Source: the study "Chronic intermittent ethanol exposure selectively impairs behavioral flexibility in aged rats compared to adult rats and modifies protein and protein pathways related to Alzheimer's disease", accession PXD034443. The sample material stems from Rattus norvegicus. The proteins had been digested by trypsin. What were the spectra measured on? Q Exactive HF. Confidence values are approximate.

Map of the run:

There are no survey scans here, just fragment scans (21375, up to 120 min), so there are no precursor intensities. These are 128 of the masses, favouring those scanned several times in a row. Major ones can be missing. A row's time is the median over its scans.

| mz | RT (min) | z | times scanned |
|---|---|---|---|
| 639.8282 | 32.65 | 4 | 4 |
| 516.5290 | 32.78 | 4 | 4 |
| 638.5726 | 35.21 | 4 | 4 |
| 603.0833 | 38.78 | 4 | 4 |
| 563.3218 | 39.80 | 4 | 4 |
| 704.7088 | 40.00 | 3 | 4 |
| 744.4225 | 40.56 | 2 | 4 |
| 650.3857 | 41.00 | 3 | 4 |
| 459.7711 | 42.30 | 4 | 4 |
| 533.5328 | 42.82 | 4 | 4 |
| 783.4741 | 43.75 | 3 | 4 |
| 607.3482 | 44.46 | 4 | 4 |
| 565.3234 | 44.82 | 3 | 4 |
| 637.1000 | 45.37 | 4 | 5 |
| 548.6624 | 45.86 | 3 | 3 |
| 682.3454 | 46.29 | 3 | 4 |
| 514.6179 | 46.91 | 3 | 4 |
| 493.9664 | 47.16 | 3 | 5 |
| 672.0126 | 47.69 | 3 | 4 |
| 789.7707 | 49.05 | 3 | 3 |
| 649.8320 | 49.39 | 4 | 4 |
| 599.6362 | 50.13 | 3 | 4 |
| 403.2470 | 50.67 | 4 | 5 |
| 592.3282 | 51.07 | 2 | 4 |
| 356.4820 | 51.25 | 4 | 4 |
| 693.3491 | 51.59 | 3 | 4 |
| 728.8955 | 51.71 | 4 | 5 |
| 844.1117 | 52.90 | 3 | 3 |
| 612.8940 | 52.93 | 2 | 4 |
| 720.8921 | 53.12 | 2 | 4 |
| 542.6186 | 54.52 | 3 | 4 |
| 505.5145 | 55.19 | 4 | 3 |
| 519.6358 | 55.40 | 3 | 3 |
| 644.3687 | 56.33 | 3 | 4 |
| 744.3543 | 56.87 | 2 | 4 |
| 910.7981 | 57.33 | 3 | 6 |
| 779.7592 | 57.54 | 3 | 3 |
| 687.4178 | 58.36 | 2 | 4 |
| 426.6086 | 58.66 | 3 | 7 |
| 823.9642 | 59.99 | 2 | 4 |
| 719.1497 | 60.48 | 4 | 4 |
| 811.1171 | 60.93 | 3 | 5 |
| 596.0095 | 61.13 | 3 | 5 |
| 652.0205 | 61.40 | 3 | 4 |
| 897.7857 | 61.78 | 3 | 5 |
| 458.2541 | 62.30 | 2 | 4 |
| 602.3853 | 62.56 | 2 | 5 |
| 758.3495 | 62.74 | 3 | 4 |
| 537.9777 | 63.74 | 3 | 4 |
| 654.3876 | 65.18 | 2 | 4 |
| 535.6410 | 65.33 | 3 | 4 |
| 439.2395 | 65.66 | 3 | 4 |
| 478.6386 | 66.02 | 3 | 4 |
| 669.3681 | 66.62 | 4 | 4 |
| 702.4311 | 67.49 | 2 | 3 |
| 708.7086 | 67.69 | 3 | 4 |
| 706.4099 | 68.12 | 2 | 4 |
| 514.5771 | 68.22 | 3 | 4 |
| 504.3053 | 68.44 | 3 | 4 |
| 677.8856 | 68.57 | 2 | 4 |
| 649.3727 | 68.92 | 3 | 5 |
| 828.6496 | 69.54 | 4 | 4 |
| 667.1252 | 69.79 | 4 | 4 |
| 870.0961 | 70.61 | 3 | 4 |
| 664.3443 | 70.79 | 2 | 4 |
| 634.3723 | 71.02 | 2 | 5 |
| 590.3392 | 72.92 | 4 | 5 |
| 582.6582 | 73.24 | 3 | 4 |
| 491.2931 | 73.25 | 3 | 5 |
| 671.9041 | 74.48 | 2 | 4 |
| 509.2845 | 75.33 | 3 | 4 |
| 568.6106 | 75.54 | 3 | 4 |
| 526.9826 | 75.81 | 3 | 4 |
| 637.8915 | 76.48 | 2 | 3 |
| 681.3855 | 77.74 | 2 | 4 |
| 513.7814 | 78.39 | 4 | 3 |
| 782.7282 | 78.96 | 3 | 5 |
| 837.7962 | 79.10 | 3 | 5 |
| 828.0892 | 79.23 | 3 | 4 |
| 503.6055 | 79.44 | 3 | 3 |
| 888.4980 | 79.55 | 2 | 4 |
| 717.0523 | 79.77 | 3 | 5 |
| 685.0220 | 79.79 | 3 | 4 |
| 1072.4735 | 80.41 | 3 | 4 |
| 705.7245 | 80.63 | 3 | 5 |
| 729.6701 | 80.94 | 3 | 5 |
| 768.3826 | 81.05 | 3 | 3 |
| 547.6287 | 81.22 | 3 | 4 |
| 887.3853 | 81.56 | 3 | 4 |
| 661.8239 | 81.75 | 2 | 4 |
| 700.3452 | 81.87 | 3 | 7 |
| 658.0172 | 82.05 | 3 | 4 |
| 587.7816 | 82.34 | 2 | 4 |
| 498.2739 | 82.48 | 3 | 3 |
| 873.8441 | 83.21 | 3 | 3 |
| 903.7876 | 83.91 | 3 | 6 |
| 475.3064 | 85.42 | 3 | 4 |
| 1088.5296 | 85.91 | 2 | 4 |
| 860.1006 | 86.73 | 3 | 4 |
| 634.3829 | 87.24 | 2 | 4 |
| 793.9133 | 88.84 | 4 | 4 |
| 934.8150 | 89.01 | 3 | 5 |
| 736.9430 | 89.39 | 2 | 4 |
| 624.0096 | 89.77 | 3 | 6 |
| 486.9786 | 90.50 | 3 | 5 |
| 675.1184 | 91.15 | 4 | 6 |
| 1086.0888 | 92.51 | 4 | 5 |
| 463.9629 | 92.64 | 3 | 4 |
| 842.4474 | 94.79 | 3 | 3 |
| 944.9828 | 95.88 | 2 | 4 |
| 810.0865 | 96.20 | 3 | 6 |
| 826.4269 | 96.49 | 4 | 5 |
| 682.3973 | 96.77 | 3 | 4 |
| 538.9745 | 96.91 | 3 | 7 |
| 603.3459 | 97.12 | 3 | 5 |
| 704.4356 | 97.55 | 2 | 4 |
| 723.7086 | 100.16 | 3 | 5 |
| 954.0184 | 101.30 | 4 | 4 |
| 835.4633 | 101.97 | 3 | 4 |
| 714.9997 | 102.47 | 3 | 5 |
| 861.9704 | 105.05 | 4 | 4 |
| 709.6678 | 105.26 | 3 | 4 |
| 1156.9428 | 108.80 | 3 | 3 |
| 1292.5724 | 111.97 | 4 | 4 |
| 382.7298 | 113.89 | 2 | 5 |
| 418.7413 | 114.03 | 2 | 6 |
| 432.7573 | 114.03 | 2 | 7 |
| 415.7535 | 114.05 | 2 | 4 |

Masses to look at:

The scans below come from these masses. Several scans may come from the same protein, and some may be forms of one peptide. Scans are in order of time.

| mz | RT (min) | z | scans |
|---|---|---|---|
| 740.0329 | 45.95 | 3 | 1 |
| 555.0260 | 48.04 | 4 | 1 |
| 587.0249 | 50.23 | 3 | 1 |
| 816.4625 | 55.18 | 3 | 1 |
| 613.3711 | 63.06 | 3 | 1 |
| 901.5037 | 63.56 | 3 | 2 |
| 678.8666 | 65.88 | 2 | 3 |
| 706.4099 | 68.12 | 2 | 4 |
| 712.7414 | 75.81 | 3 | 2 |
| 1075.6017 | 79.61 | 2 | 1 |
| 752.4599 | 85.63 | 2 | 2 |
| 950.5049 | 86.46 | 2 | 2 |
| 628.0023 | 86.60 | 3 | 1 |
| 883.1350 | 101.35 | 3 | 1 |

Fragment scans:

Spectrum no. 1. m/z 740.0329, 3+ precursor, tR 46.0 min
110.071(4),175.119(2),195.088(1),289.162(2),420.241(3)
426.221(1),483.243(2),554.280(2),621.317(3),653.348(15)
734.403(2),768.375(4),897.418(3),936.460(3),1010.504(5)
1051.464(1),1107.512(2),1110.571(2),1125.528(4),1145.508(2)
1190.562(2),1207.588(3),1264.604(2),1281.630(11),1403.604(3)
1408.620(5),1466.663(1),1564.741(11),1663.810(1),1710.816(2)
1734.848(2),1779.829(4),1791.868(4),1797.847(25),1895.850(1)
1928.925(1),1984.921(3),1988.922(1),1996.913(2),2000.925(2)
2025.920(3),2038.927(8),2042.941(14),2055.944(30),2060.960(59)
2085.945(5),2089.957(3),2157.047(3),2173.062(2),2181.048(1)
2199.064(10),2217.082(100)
What each peak is:
m/z 175.119: y1
m/z 289.162: y3
m/z 426.221: y4
m/z 483.243: y5
m/z 554.280: y6
m/z 653.348: y7
m/z 768.375: y8
m/z 897.418: y9
m/z 1010.504: y10
m/z 1125.528: y11
m/z 1281.630: y12
m/z 1710.816: y17
m/z 1797.847: y18
m/z 420.241: b1
m/z 621.317: b4
m/z 734.403: b5
m/z 936.460: b7
m/z 1207.588: b9
m/z 1564.741: b12
m/z 1663.810: b13
m/z 1734.848: b14
m/z 1791.868: b15
m/z 1928.925: b16
m/z 1107.512: y11-H2O
m/z 1264.604: y12-NH3
m/z 1466.663: y14-NH3
m/z 1779.829: y18-H2O
m/z 1190.562: b9-NH3
m/z 2217.082: p
m/z 110.071: imm. H
Proposed peptide: [+304.2071]-DSGGISDRDLEDVAGHGGR via the M+1 peak 0.99
Protein: Cd99 protein (Cd99, B4F7A5)

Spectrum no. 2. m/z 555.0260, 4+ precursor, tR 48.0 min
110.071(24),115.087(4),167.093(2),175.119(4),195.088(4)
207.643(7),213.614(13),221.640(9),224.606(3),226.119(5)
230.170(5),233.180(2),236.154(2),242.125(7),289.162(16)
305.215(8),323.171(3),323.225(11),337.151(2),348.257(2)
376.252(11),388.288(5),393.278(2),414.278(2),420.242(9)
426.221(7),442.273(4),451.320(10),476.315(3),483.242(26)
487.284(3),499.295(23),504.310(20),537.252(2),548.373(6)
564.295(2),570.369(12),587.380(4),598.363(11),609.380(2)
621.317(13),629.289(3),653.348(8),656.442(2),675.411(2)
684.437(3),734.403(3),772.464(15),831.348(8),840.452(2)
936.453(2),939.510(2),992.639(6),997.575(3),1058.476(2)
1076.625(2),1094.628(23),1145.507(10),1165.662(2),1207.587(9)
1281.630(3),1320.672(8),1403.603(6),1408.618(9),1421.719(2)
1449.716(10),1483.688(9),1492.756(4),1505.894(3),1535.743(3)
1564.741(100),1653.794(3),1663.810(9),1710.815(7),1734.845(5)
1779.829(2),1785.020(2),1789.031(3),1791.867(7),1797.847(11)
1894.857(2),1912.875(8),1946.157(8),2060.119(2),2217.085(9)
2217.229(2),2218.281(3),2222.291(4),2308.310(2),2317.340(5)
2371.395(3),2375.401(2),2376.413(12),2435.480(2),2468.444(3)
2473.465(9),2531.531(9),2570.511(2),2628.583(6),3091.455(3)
What each peak is:
m/z 175.119: y1
m/z 289.162: y3
m/z 426.221: y4
m/z 213.614: y4++
m/z 483.242: y5
m/z 242.125: y5++
m/z 653.348: y7
m/z 1281.630: y12
m/z 1483.688: y14
m/z 1653.794: y16
m/z 1710.815: y17
m/z 1797.847: y18
m/z 420.242: b1
m/z 564.295: b3
m/z 621.317: b4
m/z 734.403: b5
m/z 936.453: b7
m/z 1207.587: b9
m/z 1320.672: b10
m/z 1449.716: b11
m/z 1564.741: b12
m/z 1663.810: b13
m/z 1734.845: b14
m/z 1791.867: b15
m/z 537.252: y6-NH3
m/z 1779.829: y18-H2O
m/z 1421.719: a11
m/z 2217.085: p
m/z 167.093: internal GH-CO
m/z 195.088: internal GH
m/z 110.071: imm. H
m/z 305.215: tag ion
Proposed peptide: [+304.2071]-DSGGISDRDLEDVAGHGGR 0.99
Protein: Cd99 protein (Cd99, B4F7A5)

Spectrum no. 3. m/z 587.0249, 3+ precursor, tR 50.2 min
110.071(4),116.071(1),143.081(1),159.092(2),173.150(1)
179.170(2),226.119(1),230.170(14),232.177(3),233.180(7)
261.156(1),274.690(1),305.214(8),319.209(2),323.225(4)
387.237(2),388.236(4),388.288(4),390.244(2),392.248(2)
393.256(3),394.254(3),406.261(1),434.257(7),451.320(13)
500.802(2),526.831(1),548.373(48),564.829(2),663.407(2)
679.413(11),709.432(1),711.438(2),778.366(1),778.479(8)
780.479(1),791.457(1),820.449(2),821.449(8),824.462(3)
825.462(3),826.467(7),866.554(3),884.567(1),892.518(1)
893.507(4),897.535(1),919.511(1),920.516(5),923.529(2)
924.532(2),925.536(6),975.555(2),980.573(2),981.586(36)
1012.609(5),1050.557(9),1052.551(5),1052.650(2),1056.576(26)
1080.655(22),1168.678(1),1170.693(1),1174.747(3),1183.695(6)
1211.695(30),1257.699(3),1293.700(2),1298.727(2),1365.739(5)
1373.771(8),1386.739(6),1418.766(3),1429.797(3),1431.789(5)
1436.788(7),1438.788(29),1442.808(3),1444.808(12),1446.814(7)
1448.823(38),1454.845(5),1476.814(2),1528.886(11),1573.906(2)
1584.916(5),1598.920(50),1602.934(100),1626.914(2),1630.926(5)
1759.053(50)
What each peak is:
m/z 451.320: y1
m/z 548.373: y2
m/z 274.690: y2++
m/z 679.413: y3
m/z 778.479: y4
m/z 893.507: y5
m/z 663.407: y6++
m/z 434.257: b1
m/z 866.554: b2
m/z 981.586: b3
m/z 1080.655: b4
m/z 1211.695: b5
m/z 406.261: a1
m/z 1183.695: a5
m/z 1759.053: p
m/z 305.214: tag ion
Proposed peptide: [+304.2071]-EK[+304.2071]DVMPK[+304.2071] 0.99
Protein: A-kinase anchor protein 12 (Akap12, Q5QD51)

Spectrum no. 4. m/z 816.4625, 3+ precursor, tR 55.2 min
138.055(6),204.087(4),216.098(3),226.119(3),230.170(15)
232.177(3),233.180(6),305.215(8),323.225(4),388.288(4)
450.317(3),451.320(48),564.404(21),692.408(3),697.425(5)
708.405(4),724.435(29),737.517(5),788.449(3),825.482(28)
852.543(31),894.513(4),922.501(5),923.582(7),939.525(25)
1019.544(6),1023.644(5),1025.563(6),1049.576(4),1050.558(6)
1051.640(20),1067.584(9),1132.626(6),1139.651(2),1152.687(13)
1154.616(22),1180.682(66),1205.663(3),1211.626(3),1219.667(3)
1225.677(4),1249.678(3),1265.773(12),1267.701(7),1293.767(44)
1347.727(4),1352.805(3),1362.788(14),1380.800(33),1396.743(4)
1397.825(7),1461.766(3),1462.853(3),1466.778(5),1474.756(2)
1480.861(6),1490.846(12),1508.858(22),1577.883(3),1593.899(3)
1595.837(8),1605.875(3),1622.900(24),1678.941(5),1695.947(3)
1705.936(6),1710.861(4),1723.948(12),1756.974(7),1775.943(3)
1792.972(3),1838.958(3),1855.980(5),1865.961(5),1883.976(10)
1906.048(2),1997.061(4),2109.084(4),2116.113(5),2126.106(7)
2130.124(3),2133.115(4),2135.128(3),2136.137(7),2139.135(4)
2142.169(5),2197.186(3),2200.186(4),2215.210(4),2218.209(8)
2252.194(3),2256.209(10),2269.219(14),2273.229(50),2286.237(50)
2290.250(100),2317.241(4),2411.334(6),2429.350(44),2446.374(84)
What each peak is:
m/z 451.320: y1
m/z 564.404: y2
m/z 724.435: y3
m/z 825.482: y4
m/z 939.525: y5
m/z 1067.584: y6
m/z 1154.616: y7
m/z 1267.701: y8
m/z 1396.743: y9
m/z 1595.837: y11
m/z 1710.861: y12
m/z 737.517: b1
m/z 852.543: b2
m/z 923.582: b3
m/z 1051.640: b4
m/z 1180.682: b5
m/z 1293.767: b6
m/z 1380.800: b7
m/z 1508.858: b8
m/z 1622.900: b9
m/z 1723.948: b10
m/z 1883.976: b11
m/z 1997.061: b12
m/z 922.501: y5-NH3
m/z 1049.576: y6-H2O
m/z 1050.558: y6-NH3
m/z 1362.788: b7-H2O
m/z 1490.846: b8-H2O
m/z 1605.875: b9-NH3
m/z 1705.936: b10-H2O
m/z 1865.961: b11-H2O
m/z 1023.644: a4
m/z 1152.687: a5
m/z 1265.773: a6
m/z 1352.805: a7
m/z 1480.861: a8
m/z 1695.947: a10
m/z 1855.980: a11
m/z 216.098: internal SQ
m/z 305.215: tag ion
Proposed peptide: [+304.2071]-K[+304.2071]DAQELSQNTC[+57.0215]IK[+304.2071] 0.99
Protein: Nucleolar RNA helicase 2 (Ddx21, Q3B8Q1)

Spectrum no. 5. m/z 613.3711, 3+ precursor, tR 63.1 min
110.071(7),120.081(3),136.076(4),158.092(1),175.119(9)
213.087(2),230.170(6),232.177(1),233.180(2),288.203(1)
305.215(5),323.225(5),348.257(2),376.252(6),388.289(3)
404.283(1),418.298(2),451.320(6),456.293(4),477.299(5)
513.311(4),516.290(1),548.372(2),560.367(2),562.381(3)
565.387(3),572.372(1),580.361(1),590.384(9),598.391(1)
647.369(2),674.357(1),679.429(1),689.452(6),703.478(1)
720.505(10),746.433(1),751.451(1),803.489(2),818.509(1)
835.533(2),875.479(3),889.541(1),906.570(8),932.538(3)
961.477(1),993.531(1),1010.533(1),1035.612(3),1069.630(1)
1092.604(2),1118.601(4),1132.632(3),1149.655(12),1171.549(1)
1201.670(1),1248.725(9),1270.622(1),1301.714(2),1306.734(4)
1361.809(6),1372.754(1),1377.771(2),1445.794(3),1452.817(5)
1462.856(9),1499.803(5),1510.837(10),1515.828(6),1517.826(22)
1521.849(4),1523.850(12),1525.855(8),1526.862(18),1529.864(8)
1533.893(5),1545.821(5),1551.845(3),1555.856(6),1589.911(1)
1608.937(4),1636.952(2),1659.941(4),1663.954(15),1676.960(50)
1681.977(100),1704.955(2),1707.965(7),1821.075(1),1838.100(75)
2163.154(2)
What each peak is:
m/z 175.119: y1
m/z 288.203: y2
m/z 720.505: y3
m/z 835.533: y4
m/z 906.570: y5
m/z 1035.612: y6
m/z 1149.655: y7
m/z 1248.725: y8
m/z 1361.809: y9
m/z 1462.856: y10
m/z 376.252: b1
m/z 477.299: b2
m/z 590.384: b3
m/z 689.452: b4
m/z 803.489: b5
m/z 932.538: b6
m/z 1118.601: b8
m/z 158.092: y1-NH3
m/z 703.478: y3-NH3
m/z 818.509: y4-NH3
m/z 889.541: y5-NH3
m/z 1132.632: y7-NH3
m/z 572.372: b3-H2O
m/z 348.257: a1
m/z 1838.100: p
m/z 305.215: tag ion
Proposed peptide: [+304.2071]-ATLVNEADK[+304.2071]LR 0.99
Protein: Aminopeptidase N (Anpep, P15684)

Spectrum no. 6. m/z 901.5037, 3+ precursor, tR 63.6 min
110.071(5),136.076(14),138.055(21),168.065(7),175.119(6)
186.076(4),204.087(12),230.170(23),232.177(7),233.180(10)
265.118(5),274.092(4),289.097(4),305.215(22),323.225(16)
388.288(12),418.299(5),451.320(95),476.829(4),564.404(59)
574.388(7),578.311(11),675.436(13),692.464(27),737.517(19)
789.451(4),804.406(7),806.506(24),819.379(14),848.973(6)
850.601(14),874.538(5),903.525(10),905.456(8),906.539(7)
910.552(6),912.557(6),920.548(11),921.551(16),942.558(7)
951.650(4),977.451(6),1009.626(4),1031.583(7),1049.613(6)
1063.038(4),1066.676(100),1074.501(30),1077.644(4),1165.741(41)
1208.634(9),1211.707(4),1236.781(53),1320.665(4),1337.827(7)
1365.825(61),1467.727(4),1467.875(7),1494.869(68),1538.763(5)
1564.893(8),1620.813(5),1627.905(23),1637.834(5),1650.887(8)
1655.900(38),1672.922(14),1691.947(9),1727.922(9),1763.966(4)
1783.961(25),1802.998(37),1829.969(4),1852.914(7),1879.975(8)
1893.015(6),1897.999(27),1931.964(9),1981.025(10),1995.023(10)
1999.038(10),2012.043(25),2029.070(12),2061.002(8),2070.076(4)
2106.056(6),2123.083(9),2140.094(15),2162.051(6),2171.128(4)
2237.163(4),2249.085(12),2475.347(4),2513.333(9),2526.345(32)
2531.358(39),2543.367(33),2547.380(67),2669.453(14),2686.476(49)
What each peak is:
m/z 451.320: y1
m/z 564.404: y2
m/z 692.464: y3
m/z 806.506: y4
m/z 920.548: y5
m/z 1208.634: y7
m/z 1852.914: y13
m/z 737.517: b1
m/z 850.601: b2
m/z 951.650: b3
m/z 1066.676: b4
m/z 1165.741: b5
m/z 1236.781: b6
m/z 1365.825: b7
m/z 1494.869: b8
m/z 675.436: y3-NH3
m/z 903.525: y5-NH3
m/z 1031.583: y6-NH3
m/z 1320.665: y8-NH3
m/z 1879.975: b11-NH3
m/z 1337.827: a7
m/z 305.215: tag ion
Proposed peptide: [+304.2071]-K[+304.2071]LTDVAEEC[+57.0215]QNNQLK[+304.2071] 0.99
Protein: 1-phosphatidylinositol 4,5-bisphosphate phosphodiesterase beta-1 (Plcb1, P10687)

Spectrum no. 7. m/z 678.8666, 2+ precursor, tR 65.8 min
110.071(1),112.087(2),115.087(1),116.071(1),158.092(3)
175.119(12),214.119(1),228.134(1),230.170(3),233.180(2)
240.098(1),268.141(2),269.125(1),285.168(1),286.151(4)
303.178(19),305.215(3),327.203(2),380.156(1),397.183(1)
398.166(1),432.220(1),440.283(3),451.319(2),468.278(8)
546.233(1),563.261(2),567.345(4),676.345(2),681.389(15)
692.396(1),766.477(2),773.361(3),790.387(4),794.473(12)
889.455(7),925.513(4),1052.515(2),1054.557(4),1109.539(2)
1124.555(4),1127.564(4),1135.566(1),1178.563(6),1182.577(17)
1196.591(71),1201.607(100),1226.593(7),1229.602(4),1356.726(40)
What each peak is:
m/z 175.119: y1
m/z 303.178: y2
m/z 432.220: y3
m/z 563.261: y4
m/z 676.345: y5
m/z 790.387: y6
m/z 889.455: y7
m/z 468.278: b1
m/z 567.345: b2
m/z 681.389: b3
m/z 794.473: b4
m/z 925.513: b5
m/z 1054.557: b6
m/z 158.092: y1-NH3
m/z 285.168: y2-H2O
m/z 286.151: y2-NH3
m/z 546.233: y4-NH3
m/z 773.361: y6-NH3
m/z 440.283: a1
m/z 766.477: a4
m/z 1356.726: p
m/z 327.203: internal VNL
m/z 112.087: imm. R-NH3
m/z 305.215: tag ion
Proposed peptide: [+304.2071]-YVNLMEQR 0.99
Protein: 1-phosphatidylinositol 4,5-bisphosphate phosphodiesterase beta-1 (Plcb1, P10687)

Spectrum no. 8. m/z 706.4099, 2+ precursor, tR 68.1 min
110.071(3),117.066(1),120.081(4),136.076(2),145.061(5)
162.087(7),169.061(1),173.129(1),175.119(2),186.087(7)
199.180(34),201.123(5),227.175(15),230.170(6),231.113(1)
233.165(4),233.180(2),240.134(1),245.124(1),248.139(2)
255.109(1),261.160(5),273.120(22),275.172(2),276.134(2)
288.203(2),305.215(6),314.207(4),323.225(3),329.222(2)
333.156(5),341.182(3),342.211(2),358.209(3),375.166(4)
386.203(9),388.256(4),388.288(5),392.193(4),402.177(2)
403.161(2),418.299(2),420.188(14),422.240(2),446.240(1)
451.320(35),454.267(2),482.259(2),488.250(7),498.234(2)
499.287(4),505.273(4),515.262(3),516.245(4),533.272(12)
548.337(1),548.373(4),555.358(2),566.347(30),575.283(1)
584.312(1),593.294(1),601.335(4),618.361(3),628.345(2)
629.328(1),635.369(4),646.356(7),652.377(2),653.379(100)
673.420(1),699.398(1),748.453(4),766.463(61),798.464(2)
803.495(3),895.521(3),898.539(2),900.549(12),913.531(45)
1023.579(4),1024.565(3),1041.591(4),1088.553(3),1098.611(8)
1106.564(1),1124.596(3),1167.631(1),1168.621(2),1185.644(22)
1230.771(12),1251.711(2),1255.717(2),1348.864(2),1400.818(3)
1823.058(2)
What each peak is:
m/z 451.320: y1
m/z 566.347: y2
m/z 653.379: y3
m/z 766.463: y4
m/z 913.531: y5
m/z 1041.591: y6
m/z 1098.611: y7
m/z 1185.644: y8
m/z 227.175: b2
m/z 314.207: b3
m/z 499.287: b5
m/z 646.356: b6
m/z 548.337: y2-H2O
m/z 635.369: y3-H2O
m/z 748.453: y4-H2O
m/z 895.521: y5-H2O
m/z 1023.579: y6-H2O
m/z 1024.565: y6-NH3
m/z 1167.631: y8-H2O
m/z 1168.621: y8-NH3
m/z 482.259: b5-NH3
m/z 628.345: b6-H2O
m/z 629.328: b6-NH3
m/z 199.180: a2
m/z 618.361: a6
m/z 117.066: internal SG-CO
m/z 145.061: internal SG
m/z 173.129: internal IS-CO
m/z 186.087: internal GQ
m/z 201.123: internal IS
m/z 233.165: internal FL-CO
m/z 248.139: internal QF-CO
m/z 255.109: internal SGQ-H2O
m/z 261.160: internal FL
m/z 273.120: internal SGQ
m/z 276.134: internal QF
m/z 333.156: internal GQF
m/z 386.203: internal ISGQ
m/z 420.188: internal SGQF
m/z 446.240: internal GQFL
m/z 120.081: imm. F
m/z 305.215: tag ion
Proposed peptide: IISGQFLSDK[+304.2071] 0.99
Protein: 1-phosphatidylinositol 4,5-bisphosphate phosphodiesterase beta-1 (Plcb1, P10687)

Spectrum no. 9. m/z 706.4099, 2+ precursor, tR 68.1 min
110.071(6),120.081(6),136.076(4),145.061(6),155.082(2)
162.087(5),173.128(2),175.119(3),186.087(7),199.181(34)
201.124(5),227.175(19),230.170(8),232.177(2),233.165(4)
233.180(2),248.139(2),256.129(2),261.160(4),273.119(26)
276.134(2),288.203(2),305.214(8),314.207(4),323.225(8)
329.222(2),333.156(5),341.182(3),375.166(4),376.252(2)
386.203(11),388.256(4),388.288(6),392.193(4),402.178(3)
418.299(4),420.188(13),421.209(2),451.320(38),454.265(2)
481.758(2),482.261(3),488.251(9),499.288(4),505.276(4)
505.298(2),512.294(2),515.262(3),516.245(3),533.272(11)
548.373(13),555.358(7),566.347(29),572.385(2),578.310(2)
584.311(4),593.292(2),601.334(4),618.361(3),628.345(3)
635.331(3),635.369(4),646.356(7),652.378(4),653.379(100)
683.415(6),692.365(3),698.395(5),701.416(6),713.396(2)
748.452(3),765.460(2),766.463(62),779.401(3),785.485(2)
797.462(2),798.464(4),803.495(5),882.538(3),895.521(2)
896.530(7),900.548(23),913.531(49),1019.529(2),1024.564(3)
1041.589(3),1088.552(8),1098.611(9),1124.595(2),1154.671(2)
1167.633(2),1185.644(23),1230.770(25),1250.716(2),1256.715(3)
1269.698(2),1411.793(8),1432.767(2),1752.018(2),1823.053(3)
Same precursor as scan 8 and at about the same time. Recurring here: that scan's y1, y2, y3, y4, y5, y6, y7 and y8.
What each peak is:
m/z 451.320: y1
m/z 566.347: y2
m/z 653.379: y3
m/z 766.463: y4
m/z 913.531: y5
m/z 1041.589: y6
m/z 1098.611: y7
m/z 1185.644: y8
m/z 227.175: b2
m/z 314.207: b3
m/z 499.288: b5
m/z 646.356: b6
m/z 635.369: y3-H2O
m/z 748.452: y4-H2O
m/z 895.521: y5-H2O
m/z 1024.564: y6-NH3
m/z 512.294: y6-H2O++
m/z 1167.633: y8-H2O
m/z 482.261: b5-NH3
m/z 628.345: b6-H2O
m/z 199.181: a2
m/z 618.361: a6
m/z 145.061: internal SG
m/z 173.128: internal IS-CO
m/z 186.087: internal GQ
m/z 201.124: internal IS
m/z 233.165: internal FL-CO
m/z 248.139: internal QF-CO
m/z 261.160: internal FL
m/z 273.119: internal SGQ
m/z 276.134: internal QF
m/z 333.156: internal GQF
m/z 386.203: internal ISGQ
m/z 420.188: internal SGQF
m/z 120.081: imm. F
m/z 305.214: tag ion
Proposed peptide: IISGQFLSDK[+304.2071] 0.99
Protein: 1-phosphatidylinositol 4,5-bisphosphate phosphodiesterase beta-1 (Plcb1, P10687)

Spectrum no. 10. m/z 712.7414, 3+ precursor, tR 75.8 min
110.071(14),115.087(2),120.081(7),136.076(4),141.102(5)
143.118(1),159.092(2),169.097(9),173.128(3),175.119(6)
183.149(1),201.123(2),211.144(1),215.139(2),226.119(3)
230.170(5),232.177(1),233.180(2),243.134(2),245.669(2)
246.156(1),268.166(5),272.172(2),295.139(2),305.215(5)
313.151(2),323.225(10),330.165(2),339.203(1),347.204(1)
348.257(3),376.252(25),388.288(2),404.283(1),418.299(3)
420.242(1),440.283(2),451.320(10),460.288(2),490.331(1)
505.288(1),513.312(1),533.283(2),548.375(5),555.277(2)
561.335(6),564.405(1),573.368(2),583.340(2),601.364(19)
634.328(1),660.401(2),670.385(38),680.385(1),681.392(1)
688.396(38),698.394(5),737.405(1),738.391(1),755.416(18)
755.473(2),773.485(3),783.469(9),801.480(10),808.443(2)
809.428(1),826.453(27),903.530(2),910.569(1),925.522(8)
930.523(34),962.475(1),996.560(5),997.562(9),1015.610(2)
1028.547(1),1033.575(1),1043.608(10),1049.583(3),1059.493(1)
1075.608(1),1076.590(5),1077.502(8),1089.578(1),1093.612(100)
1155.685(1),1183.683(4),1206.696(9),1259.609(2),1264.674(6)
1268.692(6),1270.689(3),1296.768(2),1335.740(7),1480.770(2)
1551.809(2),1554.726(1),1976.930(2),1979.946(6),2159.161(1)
What each peak is:
m/z 175.119: y1
m/z 246.156: y2
m/z 347.204: y3
m/z 460.288: y4
m/z 561.335: y5
m/z 698.394: y6
m/z 755.416: y7
m/z 826.453: y8
m/z 925.522: y9
m/z 996.560: y10
m/z 1093.612: y11
m/z 1206.696: y12
m/z 1335.740: y13
m/z 376.252: b1
m/z 601.364: b3
m/z 688.396: b4
m/z 801.480: b5
m/z 930.523: b6
m/z 1043.608: b7
m/z 680.385: y6-H2O
m/z 737.405: y7-H2O
m/z 738.391: y7-NH3
m/z 808.443: y8-H2O
m/z 809.428: y8-NH3
m/z 1075.608: y11-H2O
m/z 1076.590: y11-NH3
m/z 670.385: b4-H2O
m/z 783.469: b5-H2O
m/z 348.257: a1
m/z 573.368: a3
m/z 660.401: a4
m/z 773.485: a5
m/z 1015.610: a7
m/z 141.102: internal PA-CO
m/z 169.097: internal PA
m/z 173.128: internal SI-CO
m/z 183.149: internal LP-CO
m/z 201.123: internal SI
m/z 211.144: internal LP
m/z 215.139: internal TL
m/z 226.119: internal PQ
m/z 243.134: internal IE
m/z 268.166: internal PAV
m/z 295.139: internal PQS-H2O
m/z 313.151: internal PQS
m/z 330.165: internal SIE
m/z 339.203: internal PAVA
m/z 533.283: internal PAVAGH
m/z 555.277: internal PQSIE
m/z 110.071: imm. H
m/z 305.215: tag ion
Proposed peptide: [+304.2071]-APQSIELPAVAGHTLTAR 0.99
Protein: Multiple epidermal growth factor-like domains protein 8 (Megf8, Q9QYP0)

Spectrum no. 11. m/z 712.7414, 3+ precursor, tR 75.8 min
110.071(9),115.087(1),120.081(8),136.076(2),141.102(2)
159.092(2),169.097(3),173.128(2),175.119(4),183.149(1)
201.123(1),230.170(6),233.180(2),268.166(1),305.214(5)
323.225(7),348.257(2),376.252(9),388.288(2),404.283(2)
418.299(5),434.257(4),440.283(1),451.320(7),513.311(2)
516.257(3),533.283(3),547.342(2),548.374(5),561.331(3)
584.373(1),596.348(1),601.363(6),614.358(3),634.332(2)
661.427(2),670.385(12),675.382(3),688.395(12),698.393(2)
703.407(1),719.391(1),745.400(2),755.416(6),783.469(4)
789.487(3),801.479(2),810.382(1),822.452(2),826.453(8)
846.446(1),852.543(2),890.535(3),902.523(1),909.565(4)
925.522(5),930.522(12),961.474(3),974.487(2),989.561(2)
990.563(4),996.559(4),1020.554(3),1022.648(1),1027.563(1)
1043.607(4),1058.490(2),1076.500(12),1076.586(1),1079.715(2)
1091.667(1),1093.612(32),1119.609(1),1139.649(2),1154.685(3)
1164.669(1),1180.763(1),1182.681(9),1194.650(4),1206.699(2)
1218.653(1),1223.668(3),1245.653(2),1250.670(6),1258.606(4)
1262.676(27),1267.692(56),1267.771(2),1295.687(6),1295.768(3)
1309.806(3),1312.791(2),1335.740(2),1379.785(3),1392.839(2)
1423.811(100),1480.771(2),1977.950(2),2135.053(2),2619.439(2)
The same precursor as scan 10 and at about the same time. Shared peaks include that scan's y6, y7, y8, y9, y10, y11, y12 and y13.
What each peak is:
m/z 175.119: y1
m/z 561.331: y5
m/z 698.393: y6
m/z 755.416: y7
m/z 826.453: y8
m/z 925.522: y9
m/z 996.559: y10
m/z 1093.612: y11
m/z 1206.699: y12
m/z 1335.740: y13
m/z 376.252: b1
m/z 601.363: b3
m/z 688.395: b4
m/z 801.479: b5
m/z 930.522: b6
m/z 1043.607: b7
m/z 1076.586: y11-NH3
m/z 670.385: b4-H2O
m/z 783.469: b5-H2O
m/z 348.257: a1
m/z 902.523: a6
m/z 268.166: internal PAV
m/z 533.283: internal PAVAGH
m/z 110.071: imm. H
m/z 305.214: tag ion
Proposed peptide: [+304.2071]-APQSIELPAVAGHTLTAR 0.99
Protein: Multiple epidermal growth factor-like domains protein 8 (Megf8, Q9QYP0)

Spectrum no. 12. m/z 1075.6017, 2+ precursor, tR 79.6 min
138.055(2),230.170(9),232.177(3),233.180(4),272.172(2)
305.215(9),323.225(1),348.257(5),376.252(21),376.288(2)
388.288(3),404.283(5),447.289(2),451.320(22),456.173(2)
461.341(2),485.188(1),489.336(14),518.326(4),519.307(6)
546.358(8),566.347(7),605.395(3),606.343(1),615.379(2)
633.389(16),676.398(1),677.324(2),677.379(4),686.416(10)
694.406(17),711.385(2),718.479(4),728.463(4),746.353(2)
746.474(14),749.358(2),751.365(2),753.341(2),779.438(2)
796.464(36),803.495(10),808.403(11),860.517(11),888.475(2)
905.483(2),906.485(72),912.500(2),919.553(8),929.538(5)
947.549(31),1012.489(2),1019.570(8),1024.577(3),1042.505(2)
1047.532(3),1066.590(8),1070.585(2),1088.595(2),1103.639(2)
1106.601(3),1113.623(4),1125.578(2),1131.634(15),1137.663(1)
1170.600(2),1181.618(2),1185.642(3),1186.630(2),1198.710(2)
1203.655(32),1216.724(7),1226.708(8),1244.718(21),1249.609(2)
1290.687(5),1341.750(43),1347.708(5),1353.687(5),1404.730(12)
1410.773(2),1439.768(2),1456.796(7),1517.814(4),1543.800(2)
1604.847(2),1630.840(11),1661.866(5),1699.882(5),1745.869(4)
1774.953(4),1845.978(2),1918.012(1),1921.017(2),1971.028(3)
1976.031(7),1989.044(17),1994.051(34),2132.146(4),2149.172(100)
What each peak is:
m/z 451.320: y1
m/z 566.347: y2
m/z 694.406: y3
m/z 906.485: y5
m/z 1019.570: y6
m/z 1106.601: y7
m/z 1203.655: y8
m/z 1290.687: y9
m/z 1347.708: y10
m/z 1404.730: y11
m/z 1517.814: y12
m/z 1604.847: y13
m/z 1661.866: y14
m/z 1774.953: y15
m/z 376.252: b1
m/z 489.336: b2
m/z 546.358: b3
m/z 633.389: b4
m/z 746.474: b5
m/z 803.495: b6
m/z 860.517: b7
m/z 947.549: b8
m/z 1131.634: b10
m/z 1244.718: b11
m/z 1456.796: b13
m/z 1699.882: b15
m/z 676.398: y3-H2O
m/z 677.379: y3-NH3
m/z 888.475: y5-H2O
m/z 1088.595: y7-H2O
m/z 1185.642: y8-H2O
m/z 1186.630: y8-NH3
m/z 615.379: b4-H2O
m/z 728.463: b5-H2O
m/z 929.538: b8-H2O
m/z 1113.623: b10-H2O
m/z 1226.708: b11-H2O
m/z 348.257: a1
m/z 461.341: a2
m/z 605.395: a4
m/z 718.479: a5
m/z 919.553: a8
m/z 1103.639: a10
m/z 1216.724: a11
m/z 1066.590: p-H2O++
m/z 456.173: internal PDQD
m/z 305.215: tag ion
Proposed peptide: [+304.2071]-ALGSLGGSPSLPDQDK[+304.2071] 0.99
Protein: A-kinase anchor protein 12 (Akap12, Q5QD51)

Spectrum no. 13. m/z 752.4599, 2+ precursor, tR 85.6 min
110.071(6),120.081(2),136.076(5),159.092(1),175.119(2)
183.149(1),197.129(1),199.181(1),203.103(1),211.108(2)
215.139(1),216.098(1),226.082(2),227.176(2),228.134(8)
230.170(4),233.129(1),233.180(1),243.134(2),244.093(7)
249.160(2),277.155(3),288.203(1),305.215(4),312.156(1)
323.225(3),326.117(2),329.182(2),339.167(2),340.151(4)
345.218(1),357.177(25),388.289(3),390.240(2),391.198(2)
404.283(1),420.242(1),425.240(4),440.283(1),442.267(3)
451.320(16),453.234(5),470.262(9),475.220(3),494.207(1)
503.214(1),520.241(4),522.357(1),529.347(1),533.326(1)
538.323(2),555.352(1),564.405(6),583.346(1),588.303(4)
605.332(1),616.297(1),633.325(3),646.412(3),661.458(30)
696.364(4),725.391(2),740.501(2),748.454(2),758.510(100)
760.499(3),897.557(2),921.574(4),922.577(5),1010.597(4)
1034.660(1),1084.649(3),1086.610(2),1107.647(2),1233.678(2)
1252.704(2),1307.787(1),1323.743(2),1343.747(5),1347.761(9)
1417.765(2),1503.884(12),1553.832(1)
What each peak is:
m/z 451.320: y1
m/z 564.405: y2
m/z 661.458: y3
m/z 758.510: y4
m/z 921.574: y5
m/z 1034.660: y6
m/z 228.134: b2
m/z 357.177: b3
m/z 470.262: b4
m/z 583.346: b5
m/z 740.501: y4-H2O
m/z 211.108: b2-NH3
m/z 339.167: b3-H2O
m/z 340.151: b3-NH3
m/z 453.234: b4-NH3
m/z 329.182: a3
m/z 442.267: a4
m/z 555.352: a5
m/z 199.181: internal IL-CO
m/z 215.139: internal EI-CO
m/z 216.098: internal NE-CO
m/z 226.082: internal NE-H2O
m/z 227.176: internal IL
m/z 243.134: internal EI
m/z 244.093: internal NE
m/z 249.160: internal LY-CO
m/z 277.155: internal LY
m/z 390.240: internal ILY
m/z 136.076: imm. Y
m/z 305.215: tag ion
Proposed peptide: LNEILYPPLK[+304.2071] 0.99
Protein: 1-phosphatidylinositol 4,5-bisphosphate phosphodiesterase beta-1 (Plcb1, P10687)

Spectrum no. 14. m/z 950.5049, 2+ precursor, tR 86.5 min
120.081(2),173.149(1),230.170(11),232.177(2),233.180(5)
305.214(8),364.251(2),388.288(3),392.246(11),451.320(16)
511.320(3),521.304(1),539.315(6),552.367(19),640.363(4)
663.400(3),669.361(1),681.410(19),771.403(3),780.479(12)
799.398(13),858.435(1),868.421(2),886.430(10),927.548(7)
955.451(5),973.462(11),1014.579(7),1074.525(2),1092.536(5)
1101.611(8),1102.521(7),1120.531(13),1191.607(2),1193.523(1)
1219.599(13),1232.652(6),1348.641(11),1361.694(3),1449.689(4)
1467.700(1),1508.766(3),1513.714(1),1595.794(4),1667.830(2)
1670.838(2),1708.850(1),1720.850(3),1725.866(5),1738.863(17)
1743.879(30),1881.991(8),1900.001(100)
What each peak is:
m/z 451.320: y1
m/z 552.367: y2
m/z 681.410: y3
m/z 780.479: y4
m/z 927.548: y5
m/z 1014.579: y6
m/z 1101.611: y7
m/z 1232.652: y8
m/z 1361.694: y9
m/z 1508.766: y10
m/z 392.246: b1
m/z 539.315: b2
m/z 799.398: b4
m/z 886.430: b5
m/z 973.462: b6
m/z 1120.531: b7
m/z 1219.599: b8
m/z 1348.641: b9
m/z 1449.689: b10
m/z 663.400: y3-H2O
m/z 521.304: b2-H2O
m/z 868.421: b5-H2O
m/z 955.451: b6-H2O
m/z 1102.521: b7-H2O
m/z 364.251: a1
m/z 511.320: a2
m/z 640.363: a3
m/z 771.403: a4
m/z 858.435: a5
m/z 1092.536: a7
m/z 1191.607: a8
m/z 1900.001: p
m/z 120.081: imm. F
m/z 305.214: tag ion
Proposed peptide: [+304.2071]-SFEMSSFVETK[+304.2071] 0.99
Protein: 1-phosphatidylinositol 4,5-bisphosphate phosphodiesterase beta-1 (Plcb1, P10687)

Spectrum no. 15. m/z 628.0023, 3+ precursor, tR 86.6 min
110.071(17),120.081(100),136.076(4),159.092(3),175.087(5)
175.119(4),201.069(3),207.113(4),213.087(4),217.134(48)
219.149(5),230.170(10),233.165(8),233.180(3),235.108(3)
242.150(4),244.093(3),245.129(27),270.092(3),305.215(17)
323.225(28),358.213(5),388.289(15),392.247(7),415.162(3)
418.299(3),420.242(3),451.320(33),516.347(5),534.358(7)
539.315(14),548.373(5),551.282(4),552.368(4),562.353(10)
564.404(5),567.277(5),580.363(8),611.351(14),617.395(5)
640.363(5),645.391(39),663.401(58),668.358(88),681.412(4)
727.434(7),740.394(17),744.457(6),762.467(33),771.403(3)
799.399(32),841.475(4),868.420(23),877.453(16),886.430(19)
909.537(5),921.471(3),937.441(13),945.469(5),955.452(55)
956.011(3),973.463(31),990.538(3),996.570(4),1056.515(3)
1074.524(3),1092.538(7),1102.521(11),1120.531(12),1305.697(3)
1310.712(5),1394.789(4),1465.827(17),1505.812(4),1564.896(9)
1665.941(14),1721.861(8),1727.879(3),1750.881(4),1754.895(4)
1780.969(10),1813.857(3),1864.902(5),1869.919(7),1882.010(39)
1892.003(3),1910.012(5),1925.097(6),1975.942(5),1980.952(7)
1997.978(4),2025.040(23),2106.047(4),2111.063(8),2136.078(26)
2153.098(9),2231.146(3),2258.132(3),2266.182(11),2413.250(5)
What each peak is: no ion series assigned
Proposed peptide: unknown

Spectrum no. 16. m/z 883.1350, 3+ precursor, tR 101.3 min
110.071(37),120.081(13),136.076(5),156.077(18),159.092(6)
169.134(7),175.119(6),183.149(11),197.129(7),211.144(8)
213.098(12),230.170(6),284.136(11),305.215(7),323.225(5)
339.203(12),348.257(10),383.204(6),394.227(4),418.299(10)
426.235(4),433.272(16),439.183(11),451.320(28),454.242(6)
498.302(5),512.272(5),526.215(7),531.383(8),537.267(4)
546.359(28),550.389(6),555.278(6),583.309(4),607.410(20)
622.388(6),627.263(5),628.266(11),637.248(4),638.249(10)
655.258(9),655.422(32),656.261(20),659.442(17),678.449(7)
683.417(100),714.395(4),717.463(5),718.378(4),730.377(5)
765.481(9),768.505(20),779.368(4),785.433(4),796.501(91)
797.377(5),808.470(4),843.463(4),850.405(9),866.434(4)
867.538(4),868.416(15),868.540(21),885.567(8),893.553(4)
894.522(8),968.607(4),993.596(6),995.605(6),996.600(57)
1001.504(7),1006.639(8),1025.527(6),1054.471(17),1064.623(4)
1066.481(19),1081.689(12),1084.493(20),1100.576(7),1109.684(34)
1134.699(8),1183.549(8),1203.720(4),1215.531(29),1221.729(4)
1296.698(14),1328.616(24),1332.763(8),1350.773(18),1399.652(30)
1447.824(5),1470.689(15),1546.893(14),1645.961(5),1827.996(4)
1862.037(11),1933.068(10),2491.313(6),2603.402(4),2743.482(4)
What each peak is:
m/z 451.320: y1
m/z 550.389: y2
m/z 607.410: y3
m/z 678.449: y4
m/z 765.481: y5
m/z 894.522: y6
m/z 993.596: y7
m/z 1064.623: y8
m/z 797.377: b6
m/z 868.416: b7
m/z 1084.493: b9
m/z 1215.531: b10
m/z 1328.616: b11
m/z 1399.652: b12
m/z 1470.689: b13
m/z 1546.893: y13-NH3
m/z 779.368: b6-H2O
m/z 850.405: b7-H2O
m/z 1066.481: b9-H2O
m/z 305.215: tag ion
Proposed peptide: [+304.2071]-SGGM[+15.9949]GSASEMLAALAVESAGVK[+304.2071] 0.99
Protein: A-kinase anchor protein 12 (Akap12, Q5QD51)

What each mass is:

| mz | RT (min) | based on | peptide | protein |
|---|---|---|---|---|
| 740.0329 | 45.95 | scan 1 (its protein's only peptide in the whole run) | [+304.2071]-DSGGISDRDLEDVAGHGGR via the M+1 peak | Cd99 (rests on one peptide) |
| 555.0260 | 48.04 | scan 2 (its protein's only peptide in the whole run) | [+304.2071]-DSGGISDRDLEDVAGHGGR | Cd99 (rests on one peptide) |
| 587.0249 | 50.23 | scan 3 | [+304.2071]-EK[+304.2071]DVMPK[+304.2071] | Akap12 |
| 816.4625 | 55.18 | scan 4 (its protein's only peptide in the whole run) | [+304.2071]-K[+304.2071]DAQELSQNTC[+57.0215]IK[+304.2071] | Ddx21 (rests on one peptide) |
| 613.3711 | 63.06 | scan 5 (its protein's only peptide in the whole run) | [+304.2071]-ATLVNEADK[+304.2071]LR | Anpep (rests on one peptide) |
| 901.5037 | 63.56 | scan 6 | [+304.2071]-K[+304.2071]LTDVAEEC[+57.0215]QNNQLK[+304.2071] | Plcb1 |
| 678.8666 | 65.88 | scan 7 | [+304.2071]-YVNLMEQR | Plcb1 |
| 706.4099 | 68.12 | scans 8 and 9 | IISGQFLSDK[+304.2071] | Plcb1 |
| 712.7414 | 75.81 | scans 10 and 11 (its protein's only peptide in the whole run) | [+304.2071]-APQSIELPAVAGHTLTAR | Megf8 (rests on one peptide) |
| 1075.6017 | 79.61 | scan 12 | [+304.2071]-ALGSLGGSPSLPDQDK[+304.2071] | Akap12 |
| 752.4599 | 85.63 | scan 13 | LNEILYPPLK[+304.2071] | Plcb1 |
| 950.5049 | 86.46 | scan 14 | [+304.2071]-SFEMSSFVETK[+304.2071] | Plcb1 |
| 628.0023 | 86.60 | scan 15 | no label | - |
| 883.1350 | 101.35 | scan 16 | [+304.2071]-SGGM[+15.9949]GSASEMLAALAVESAGVK[+304.2071] | Akap12 |

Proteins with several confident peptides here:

- Scans 3, 12 and 16: 3 peptides of A-kinase anchor protein 12 (Akap12, Q5QD51). These scans cover residues 1067-1073, 1345-1360 and 1575-1596 of its 1687 residues.
- Scans 6, 7, 8, 9, 13 and 14: 5 peptides of 1-phosphatidylinositol 4,5-bisphosphate phosphodiesterase beta-1 (Plcb1, P10687). These scans cover residues 258-267, 564-574, 682-691, 816-823 and 1041-1055 of its 1216 residues.